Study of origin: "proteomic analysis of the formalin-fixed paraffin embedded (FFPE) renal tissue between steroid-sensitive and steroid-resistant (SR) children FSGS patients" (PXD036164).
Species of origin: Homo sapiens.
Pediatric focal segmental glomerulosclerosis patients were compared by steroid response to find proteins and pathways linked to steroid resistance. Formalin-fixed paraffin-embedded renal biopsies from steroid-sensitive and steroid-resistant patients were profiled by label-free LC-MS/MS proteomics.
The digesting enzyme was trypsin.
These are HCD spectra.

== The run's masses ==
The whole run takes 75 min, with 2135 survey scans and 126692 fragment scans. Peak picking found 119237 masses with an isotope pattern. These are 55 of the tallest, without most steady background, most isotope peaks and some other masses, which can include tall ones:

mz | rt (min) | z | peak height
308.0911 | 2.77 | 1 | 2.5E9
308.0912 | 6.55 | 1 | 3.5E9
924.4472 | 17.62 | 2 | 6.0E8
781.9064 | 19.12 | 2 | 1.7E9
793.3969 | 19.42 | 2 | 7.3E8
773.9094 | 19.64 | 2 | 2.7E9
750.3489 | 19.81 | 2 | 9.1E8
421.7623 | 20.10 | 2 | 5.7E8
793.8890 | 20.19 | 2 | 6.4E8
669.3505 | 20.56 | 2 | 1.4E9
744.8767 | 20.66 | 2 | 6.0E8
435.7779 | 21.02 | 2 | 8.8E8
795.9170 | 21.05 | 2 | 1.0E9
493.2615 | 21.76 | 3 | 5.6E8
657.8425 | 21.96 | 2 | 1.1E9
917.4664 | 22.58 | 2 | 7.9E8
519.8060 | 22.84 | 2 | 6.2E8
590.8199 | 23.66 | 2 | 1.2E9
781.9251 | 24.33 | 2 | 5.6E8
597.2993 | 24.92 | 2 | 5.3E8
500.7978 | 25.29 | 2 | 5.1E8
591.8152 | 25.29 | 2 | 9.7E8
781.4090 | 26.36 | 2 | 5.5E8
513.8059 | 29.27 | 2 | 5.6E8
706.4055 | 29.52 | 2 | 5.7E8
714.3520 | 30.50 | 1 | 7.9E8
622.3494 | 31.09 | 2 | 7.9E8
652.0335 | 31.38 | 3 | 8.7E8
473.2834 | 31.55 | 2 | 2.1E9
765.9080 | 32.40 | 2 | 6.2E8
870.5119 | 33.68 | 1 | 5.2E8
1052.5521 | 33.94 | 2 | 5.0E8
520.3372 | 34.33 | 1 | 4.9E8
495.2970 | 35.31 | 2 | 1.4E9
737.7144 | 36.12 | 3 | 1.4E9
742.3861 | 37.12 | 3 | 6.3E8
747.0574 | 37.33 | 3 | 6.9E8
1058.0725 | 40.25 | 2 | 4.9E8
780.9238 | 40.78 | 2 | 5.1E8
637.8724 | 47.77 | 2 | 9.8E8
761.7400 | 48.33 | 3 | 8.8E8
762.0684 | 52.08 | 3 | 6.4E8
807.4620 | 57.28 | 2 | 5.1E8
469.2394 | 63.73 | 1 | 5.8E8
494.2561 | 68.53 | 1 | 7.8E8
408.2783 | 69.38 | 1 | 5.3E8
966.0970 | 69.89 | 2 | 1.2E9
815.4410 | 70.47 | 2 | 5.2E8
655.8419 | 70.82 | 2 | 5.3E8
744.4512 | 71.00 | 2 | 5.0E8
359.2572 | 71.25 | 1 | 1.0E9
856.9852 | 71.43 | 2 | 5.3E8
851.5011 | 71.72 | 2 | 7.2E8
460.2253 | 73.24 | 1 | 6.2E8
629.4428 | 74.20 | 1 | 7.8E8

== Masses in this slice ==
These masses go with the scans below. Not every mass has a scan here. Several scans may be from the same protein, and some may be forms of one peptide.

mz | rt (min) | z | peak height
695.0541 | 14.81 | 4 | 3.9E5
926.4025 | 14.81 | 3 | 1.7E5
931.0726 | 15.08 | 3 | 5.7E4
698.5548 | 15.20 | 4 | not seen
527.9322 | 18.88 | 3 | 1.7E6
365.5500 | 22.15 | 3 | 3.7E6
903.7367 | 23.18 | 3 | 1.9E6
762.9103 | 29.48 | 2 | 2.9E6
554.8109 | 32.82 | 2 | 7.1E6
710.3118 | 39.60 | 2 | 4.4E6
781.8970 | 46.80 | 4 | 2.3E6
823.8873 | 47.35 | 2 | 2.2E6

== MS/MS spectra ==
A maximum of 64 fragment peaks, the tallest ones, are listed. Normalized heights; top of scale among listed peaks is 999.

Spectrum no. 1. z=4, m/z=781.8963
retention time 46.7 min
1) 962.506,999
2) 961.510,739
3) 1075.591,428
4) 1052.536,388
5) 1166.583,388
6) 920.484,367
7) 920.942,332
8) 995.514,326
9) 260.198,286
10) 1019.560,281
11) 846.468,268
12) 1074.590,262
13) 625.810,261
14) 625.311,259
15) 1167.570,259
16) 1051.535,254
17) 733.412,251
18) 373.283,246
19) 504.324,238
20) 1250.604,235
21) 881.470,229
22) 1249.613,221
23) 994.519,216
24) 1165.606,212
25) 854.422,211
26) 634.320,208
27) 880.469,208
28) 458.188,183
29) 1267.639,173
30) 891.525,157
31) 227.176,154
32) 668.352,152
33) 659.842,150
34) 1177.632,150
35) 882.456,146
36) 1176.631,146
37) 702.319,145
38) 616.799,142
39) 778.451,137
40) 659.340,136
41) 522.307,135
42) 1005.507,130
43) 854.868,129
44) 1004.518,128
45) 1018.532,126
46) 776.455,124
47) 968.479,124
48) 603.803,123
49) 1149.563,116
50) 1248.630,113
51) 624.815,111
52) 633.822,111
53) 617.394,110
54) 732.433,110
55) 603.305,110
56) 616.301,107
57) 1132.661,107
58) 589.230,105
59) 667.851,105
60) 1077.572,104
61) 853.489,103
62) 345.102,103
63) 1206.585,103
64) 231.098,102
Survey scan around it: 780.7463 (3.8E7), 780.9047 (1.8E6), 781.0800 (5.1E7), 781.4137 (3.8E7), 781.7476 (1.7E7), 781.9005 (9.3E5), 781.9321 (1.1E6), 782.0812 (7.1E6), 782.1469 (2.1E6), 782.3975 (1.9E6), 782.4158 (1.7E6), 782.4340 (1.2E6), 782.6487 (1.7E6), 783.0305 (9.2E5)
Sequence: no confident match

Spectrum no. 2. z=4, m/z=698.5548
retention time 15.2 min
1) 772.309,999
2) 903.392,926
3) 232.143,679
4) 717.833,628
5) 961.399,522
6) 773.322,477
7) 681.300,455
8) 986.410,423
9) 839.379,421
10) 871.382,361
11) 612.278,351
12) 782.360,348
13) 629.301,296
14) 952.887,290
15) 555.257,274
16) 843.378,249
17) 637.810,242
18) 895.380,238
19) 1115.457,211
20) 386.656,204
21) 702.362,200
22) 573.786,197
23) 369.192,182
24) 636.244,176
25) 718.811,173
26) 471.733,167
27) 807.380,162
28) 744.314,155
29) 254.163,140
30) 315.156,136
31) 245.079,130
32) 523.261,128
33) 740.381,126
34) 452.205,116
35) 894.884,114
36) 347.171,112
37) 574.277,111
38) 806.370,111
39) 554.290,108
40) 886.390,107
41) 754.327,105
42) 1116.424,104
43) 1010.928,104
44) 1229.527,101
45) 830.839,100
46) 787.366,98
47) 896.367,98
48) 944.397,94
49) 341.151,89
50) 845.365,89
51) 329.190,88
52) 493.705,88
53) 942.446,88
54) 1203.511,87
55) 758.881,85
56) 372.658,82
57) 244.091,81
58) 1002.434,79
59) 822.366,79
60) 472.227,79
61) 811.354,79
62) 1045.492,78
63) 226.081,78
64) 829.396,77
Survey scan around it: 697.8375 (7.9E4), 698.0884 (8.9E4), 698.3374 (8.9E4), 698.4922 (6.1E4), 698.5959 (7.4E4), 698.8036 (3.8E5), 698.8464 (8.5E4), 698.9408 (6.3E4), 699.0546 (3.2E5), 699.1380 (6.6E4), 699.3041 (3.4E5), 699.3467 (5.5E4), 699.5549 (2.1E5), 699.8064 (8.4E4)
Sequence: RPDGEGC(cam)VDENEC(cam)QTK(me)PGIC(cam)ENGR
Chance of being right: 20%
Not ruled out: RPDGEGC(cam)VDENE(me)C(cam)QTKPGIC(cam)ENGR (10%); RPDGEGC(cam)VDENEC(cam)QTKPGIC(cam)E(me)NGR (5%)
Same sequence; the site is what is uncertain.
Interpreted peaks for the first candidate:
  772.309 b7
  232.143 y2
  986.410 b9
  871.382 b8
  612.278 b6
  555.257 b5
  895.380 y15-NH3^2 13C
  1115.457 b10
  386.656 b7^2
  369.192 b3
  744.314 a7
  254.163 b2
  894.884 y15-NH3^2
  787.366 y7-H2O
  493.705 b9^2
  1203.511 y21-NH3^2

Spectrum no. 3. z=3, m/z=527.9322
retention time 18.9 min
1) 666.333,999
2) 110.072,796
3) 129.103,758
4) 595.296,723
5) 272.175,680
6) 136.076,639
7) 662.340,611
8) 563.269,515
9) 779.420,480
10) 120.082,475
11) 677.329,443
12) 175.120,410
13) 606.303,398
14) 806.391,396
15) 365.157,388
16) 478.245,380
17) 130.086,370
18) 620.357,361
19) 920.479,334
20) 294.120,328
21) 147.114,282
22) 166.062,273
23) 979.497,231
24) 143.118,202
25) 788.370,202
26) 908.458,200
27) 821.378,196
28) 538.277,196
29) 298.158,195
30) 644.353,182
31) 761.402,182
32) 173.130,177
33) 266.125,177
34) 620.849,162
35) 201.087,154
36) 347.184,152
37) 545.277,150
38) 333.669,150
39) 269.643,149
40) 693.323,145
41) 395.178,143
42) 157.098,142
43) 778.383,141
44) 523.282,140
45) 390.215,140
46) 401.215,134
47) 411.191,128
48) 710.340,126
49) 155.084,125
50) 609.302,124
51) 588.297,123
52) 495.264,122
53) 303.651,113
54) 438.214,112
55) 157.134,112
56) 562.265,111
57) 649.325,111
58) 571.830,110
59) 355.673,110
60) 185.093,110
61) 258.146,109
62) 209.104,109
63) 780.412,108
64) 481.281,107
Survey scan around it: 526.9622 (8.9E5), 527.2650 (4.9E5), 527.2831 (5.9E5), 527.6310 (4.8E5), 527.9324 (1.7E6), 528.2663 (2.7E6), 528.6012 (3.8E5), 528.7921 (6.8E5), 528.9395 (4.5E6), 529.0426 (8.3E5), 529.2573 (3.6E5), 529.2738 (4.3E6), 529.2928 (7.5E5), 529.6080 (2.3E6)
Sequence: SPAHWNQVVSEAEK
Chance of being right: 99%
Interpreted peaks:
  110.072 Imm-H
  129.103 y1-H2O
  595.296 y10^2
  662.340 y6
  563.269 y5
  130.086 y1-NH3
  147.114 y1
  821.378 b7
  761.402 y7
  693.323 b6
  157.098 a2
  411.191 b7^2
  609.302 b11-H2O^2
  185.093 b2
  258.146 y2-H2O

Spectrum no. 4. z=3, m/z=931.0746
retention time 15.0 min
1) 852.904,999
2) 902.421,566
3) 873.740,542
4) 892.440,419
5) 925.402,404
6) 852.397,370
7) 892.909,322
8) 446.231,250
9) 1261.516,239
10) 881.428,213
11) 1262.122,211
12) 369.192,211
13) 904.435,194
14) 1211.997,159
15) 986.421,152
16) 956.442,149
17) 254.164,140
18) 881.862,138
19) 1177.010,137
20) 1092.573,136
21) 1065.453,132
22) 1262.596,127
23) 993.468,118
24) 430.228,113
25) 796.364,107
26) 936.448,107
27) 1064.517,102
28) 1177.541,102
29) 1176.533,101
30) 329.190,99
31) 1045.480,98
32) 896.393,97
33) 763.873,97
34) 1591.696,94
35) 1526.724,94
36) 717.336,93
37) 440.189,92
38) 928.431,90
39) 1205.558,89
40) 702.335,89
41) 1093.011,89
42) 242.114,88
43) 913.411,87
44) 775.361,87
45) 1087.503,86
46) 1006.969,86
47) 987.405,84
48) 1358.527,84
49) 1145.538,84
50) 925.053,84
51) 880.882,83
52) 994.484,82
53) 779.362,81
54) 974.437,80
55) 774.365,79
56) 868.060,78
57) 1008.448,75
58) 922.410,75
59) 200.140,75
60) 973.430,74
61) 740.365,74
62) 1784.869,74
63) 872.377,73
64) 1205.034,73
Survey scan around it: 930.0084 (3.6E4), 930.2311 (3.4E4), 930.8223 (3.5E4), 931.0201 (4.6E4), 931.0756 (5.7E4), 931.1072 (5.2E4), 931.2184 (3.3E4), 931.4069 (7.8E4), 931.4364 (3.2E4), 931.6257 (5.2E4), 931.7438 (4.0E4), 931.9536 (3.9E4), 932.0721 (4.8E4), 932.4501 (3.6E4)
Sequence: RPDGEGC(cam)VDENEC(cam)QTK(me)PGIC(cam)ENGR
Chance of being right: 35%
Interpreted peaks:
  902.421 y8
  925.402 p-NH3^3
  369.192 b3
  1211.997 y21^2
  254.164 b2
  717.336 y12^2
  1358.527 b12
  925.053 p-H2O^3

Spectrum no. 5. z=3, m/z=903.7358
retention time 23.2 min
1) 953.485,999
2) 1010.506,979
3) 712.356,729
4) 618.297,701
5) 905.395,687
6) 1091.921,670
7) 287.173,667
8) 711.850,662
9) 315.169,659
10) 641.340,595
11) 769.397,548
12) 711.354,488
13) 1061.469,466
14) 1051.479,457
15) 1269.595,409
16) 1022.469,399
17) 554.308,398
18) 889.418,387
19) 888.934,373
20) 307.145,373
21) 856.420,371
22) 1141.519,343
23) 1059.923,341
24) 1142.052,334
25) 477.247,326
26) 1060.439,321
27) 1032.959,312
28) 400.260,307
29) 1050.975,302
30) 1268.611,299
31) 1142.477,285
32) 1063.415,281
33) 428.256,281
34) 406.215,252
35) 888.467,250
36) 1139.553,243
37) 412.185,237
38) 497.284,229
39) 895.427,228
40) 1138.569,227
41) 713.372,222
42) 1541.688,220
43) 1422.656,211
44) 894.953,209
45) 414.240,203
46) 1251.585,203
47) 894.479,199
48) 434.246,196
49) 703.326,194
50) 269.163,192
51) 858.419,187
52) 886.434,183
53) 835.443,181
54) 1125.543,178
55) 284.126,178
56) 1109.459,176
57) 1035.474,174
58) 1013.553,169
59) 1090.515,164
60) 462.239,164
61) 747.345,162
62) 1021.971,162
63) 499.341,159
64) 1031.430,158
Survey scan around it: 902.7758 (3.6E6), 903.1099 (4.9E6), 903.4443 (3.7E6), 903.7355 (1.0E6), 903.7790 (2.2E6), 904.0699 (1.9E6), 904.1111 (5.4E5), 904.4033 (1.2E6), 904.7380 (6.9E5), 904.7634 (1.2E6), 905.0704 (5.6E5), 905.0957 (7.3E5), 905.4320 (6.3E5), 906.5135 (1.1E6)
Sequence: GSGIIVGPDDSAVDM(ox)DEC(cam)KEPDVC(cam)K
Chance of being right: 75%
Not ruled out: GSGIIVGP(ox)DDSAVDMDEC(cam)KEPDVC(cam)K (10%)
Same sequence; the site is what is uncertain.
Interpreted peaks for the first candidate:
  618.297 y5
  1091.921 y19^2
  287.173 a4
  315.169 b4
  307.145 y2
  400.260 a5
  1063.415 y18^2
  428.256 b5
  406.215 y3
  858.419 y7-NH3
  1035.474 y8
  747.345 y6
  1031.430 y18-CH4SO^2

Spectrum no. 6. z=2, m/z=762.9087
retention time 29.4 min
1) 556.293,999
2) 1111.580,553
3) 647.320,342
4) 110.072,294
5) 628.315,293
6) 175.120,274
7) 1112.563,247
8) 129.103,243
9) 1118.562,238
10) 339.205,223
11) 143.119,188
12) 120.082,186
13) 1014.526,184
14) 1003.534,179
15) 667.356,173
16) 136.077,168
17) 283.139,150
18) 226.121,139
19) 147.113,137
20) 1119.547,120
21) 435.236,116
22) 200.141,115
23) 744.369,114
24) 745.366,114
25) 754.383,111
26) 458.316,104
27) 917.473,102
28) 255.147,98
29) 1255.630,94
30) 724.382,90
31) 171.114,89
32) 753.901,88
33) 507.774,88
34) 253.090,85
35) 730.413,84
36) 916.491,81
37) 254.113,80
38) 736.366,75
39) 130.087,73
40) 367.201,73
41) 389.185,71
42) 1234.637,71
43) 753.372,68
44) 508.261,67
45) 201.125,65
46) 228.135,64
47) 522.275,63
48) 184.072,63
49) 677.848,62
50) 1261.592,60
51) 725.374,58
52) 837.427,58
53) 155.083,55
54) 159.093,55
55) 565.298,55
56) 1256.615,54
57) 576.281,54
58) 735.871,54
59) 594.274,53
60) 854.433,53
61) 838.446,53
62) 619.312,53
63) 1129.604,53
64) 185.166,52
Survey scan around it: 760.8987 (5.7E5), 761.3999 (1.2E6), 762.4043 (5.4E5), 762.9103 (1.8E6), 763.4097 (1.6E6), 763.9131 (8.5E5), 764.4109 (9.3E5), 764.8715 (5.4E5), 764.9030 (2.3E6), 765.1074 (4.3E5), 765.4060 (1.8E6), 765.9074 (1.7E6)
Sequence: GLVHDSWNSLQLR
Chance of being right: 99%
Interpreted peaks:
  110.072 Imm-H
  628.315 y10^2
  175.120 y1
  1118.562 y9
  143.119 a2
  1003.534 y8
  754.383 p-NH3^2
  1255.630 y10
  171.114 b2
  753.901 p-H2O^2
  389.185 b7-H2O^2
  522.275 b5
  677.848 y11^2
  159.093 Imm-W
  619.312 b11^2

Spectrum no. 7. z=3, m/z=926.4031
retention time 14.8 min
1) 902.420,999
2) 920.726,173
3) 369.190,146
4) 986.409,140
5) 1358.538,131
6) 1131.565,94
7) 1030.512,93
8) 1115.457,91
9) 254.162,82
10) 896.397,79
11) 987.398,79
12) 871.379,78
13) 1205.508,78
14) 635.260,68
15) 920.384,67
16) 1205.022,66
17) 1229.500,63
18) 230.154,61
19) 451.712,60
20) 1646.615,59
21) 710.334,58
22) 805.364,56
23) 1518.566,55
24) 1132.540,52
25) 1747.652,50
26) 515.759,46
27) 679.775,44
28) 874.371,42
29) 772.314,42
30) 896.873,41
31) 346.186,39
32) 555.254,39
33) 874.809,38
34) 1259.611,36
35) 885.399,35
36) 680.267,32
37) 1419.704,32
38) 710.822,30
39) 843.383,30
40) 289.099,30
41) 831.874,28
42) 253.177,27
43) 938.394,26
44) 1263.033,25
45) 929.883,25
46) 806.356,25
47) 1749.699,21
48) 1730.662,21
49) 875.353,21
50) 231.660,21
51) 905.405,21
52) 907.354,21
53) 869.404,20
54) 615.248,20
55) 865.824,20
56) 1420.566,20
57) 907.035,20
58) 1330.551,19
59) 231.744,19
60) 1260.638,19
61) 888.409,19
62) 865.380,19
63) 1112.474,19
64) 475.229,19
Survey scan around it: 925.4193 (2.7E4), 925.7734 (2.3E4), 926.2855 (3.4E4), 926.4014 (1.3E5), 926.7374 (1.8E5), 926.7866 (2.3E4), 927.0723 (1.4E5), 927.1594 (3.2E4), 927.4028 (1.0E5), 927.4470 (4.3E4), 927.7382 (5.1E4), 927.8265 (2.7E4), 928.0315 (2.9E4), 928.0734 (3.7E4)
Sequence: RPDGEGC(cam)VDENEC(cam)QTKPGIC(cam)ENGR
Chance of being right: 99%
Interpreted peaks:
  902.420 y8
  920.726 p-NH3^3
  369.190 b3
  986.409 b9
  1358.538 b12
  1131.565 y10
  1030.512 y9
  1115.457 b10
  254.162 b2
  896.397 y15^2
  871.379 b8
  635.260 y5
  920.384 p-H2O^3
  1205.022 y21^2
  1229.500 b11
  451.712 y8^2
  1646.615 b14
  710.334 y12^2
  805.364 y7
  1518.566 b13
  1747.652 b15
  515.759 y9^2
  679.775 b12^2
  874.371 y23^3
  772.314 b7
  346.186 y3
  555.254 b5
  1259.611 y11
  885.399 y8-NH3
  843.383 a8
  289.099 int(C(cam)Q)
  831.874 y14^2
  938.394 b16^2
  929.883 b16-NH3^2
  1730.662 b15-NH3
  615.248 b11^2
  865.824 b15-NH3^2
  475.229 y4

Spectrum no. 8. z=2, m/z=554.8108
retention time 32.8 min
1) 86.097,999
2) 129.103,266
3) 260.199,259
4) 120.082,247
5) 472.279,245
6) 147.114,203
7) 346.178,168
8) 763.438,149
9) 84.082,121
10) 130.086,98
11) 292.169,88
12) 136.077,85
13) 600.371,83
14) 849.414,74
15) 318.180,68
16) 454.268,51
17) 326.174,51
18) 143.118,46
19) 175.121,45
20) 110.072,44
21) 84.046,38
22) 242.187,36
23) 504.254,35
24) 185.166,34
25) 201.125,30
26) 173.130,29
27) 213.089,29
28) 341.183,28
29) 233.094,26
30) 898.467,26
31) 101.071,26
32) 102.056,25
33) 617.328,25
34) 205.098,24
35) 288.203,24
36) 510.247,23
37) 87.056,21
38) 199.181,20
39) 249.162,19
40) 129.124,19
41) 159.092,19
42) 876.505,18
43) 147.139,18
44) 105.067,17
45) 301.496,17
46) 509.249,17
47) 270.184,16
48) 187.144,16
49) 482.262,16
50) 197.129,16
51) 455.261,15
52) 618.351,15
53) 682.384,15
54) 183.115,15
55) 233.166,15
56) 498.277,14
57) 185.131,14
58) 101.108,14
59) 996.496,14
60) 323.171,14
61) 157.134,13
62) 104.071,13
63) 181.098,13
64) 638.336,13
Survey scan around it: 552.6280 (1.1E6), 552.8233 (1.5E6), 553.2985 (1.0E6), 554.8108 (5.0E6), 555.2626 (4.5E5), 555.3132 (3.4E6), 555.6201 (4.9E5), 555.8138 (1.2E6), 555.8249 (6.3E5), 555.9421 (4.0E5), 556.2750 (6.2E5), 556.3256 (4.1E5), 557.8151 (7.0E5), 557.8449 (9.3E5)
Sequence: (fo)-GFIYKPDLK
Chance of being right: 90%
Interpreted peaks:
  86.097 Imm-L/I
  129.103 y1-H2O
  260.199 y2
  120.082 Imm-F
  472.279 y4
  147.114 y1
  346.178 b3
  763.438 y6
  84.082 Imm-K-NH3
  130.086 y1-NH3
  292.169 int(YK)
  136.077 Imm-Y
  600.371 y5
  849.414 b7
  318.180 a3
  454.268 y4-H2O
  326.174 int(PDL)
  242.187 y2-H2O
  213.089 int(PD)
  341.183 int(KPD)
  233.094 b2
  205.098 a2
  509.249 b4
  101.108 Imm-K

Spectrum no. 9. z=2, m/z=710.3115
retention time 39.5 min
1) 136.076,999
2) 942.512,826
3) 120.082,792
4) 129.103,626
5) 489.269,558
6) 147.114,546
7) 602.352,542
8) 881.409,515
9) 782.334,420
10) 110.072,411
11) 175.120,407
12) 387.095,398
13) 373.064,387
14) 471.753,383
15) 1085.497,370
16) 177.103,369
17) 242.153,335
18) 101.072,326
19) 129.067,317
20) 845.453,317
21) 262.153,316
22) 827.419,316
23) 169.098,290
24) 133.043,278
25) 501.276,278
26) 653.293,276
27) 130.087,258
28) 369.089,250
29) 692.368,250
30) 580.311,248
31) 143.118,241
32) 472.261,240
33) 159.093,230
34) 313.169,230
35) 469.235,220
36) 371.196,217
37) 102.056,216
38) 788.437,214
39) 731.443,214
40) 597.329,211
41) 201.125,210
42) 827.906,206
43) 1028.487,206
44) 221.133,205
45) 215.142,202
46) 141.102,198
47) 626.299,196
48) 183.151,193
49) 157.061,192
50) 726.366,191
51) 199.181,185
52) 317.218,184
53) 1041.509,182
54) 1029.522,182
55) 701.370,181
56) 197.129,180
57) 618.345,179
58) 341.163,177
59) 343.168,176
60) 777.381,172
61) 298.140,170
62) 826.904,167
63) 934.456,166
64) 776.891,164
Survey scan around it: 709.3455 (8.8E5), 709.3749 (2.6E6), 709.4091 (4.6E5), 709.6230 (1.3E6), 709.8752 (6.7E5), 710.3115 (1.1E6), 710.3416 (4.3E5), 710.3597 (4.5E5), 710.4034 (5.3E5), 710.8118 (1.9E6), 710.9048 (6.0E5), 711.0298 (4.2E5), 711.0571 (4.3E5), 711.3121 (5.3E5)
Sequence: C(pyrocam)SC(cam)SPGWIGDGIK
Chance of being right: 75%
Interpreted peaks:
  942.512 y9
  129.103 y1-H2O
  489.269 y5
  147.114 y1
  602.352 y6
  373.064 b3-H2O
  471.753 y9^2
  845.453 y8
  133.043 Imm-C(cam)
  130.087 y1-NH3
  159.093 Imm-W
  788.437 y7
  626.299 int(PGWIGD)
  317.218 y3
  1029.522 y10
  341.163 int(PGW)

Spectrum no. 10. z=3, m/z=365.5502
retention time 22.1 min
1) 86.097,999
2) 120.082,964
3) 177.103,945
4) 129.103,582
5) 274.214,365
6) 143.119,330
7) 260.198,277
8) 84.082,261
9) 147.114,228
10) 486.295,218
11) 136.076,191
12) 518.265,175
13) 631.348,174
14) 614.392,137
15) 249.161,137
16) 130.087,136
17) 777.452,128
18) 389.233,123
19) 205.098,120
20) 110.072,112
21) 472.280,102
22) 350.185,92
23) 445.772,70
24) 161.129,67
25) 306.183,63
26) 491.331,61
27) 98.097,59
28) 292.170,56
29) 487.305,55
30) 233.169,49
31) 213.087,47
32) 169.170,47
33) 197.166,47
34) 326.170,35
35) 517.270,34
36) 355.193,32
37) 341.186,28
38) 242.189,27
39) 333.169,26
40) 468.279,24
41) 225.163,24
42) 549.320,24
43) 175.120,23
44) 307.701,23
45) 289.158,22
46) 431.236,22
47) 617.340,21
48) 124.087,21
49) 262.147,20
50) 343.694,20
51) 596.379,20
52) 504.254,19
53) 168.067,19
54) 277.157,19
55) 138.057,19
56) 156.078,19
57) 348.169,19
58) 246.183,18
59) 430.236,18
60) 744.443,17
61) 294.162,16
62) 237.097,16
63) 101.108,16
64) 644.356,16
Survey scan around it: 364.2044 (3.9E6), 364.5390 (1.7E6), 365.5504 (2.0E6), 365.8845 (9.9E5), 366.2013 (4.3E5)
Sequence: no confident match

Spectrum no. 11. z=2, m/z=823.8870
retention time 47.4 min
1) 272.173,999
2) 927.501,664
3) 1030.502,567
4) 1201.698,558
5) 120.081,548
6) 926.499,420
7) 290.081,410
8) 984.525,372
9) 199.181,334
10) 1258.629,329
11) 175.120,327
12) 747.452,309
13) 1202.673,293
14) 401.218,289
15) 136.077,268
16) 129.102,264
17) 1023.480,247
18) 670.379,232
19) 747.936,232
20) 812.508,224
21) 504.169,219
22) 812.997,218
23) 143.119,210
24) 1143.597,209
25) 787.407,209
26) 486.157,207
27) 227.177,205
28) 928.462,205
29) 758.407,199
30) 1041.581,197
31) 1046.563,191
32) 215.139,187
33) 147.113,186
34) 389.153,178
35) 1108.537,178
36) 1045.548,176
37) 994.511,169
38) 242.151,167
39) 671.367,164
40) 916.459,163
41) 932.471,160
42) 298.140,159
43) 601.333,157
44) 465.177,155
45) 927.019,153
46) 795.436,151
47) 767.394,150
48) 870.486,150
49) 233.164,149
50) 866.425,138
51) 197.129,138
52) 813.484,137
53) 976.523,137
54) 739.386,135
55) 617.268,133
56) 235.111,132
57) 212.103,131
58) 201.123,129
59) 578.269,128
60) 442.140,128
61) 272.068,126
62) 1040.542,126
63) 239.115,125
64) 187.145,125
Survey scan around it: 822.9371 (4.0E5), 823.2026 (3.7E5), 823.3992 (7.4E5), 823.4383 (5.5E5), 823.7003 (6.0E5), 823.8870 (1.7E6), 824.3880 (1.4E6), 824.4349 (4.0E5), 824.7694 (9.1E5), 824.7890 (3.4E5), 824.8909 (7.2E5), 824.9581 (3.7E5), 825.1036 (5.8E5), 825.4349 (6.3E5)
Sequence: (fo)-TC(cam)VDINEC(cam)LLEPR
Chance of being right: 90%
Interpreted peaks:
  272.173 y2
  1030.502 y8
  290.081 b2
  1258.629 y10
  175.120 y1
  401.218 y3
  504.169 b4
  1143.597 y9
  787.407 y6
  486.157 b4-H2O
  389.153 b3
  916.459 y7
  617.268 b5
  272.068 b2-H2O

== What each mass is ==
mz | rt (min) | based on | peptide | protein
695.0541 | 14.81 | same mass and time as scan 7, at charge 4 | RPDGEGC(cam)VDENEC(cam)QTKPGIC(cam)ENGR | FBN1
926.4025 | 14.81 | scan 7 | RPDGEGC(cam)VDENEC(cam)QTKPGIC(cam)ENGR | FBN1
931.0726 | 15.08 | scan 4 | RPDGEGC(cam)VDENEC(cam)QTK(me)PGIC(cam)ENGR (only a guess) | FBN1, if the peptide is right
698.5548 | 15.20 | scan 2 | RPDGEGC(cam)VDENEC(cam)QTK(me)PGIC(cam)ENGR (only a guess) | FBN1, if the peptide is right
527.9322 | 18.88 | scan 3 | SPAHWNQVVSEAEK | PDSS2
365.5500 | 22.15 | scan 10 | no label | -
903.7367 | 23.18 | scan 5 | GSGIIVGPDDSAVDM(ox)DEC(cam)KEPDVC(cam)K (site uncertain) | FBN1
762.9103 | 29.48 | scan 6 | GLVHDSWNSLQLR | PDSS2
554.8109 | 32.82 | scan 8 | (fo)-GFIYKPDLK | FBN1
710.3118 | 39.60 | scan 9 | C(pyrocam)SC(cam)SPGWIGDGIK (uncertain) | FBN1, if the peptide is right
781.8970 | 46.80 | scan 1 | no label | -
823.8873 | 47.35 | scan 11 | (fo)-TC(cam)VDINEC(cam)LLEPR | FBN1

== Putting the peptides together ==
- Scans 3 and 6: 2 peptides of All trans-polyprenyl-diphosphate synthase PDSS2 (PDSS2, Q86YH6). These scans cover residues 45-58 and 100-112 of its 399 residues.
- Scans 5, 7, 8 and 11: 4 peptides of Fibrillin-1 (FBN1, P35555). These scans cover residues 795-803, 1970-1982, 2114-2138 and 2283-2306 of its 2871 residues. Scans 2, 4 and 9 may belong here too.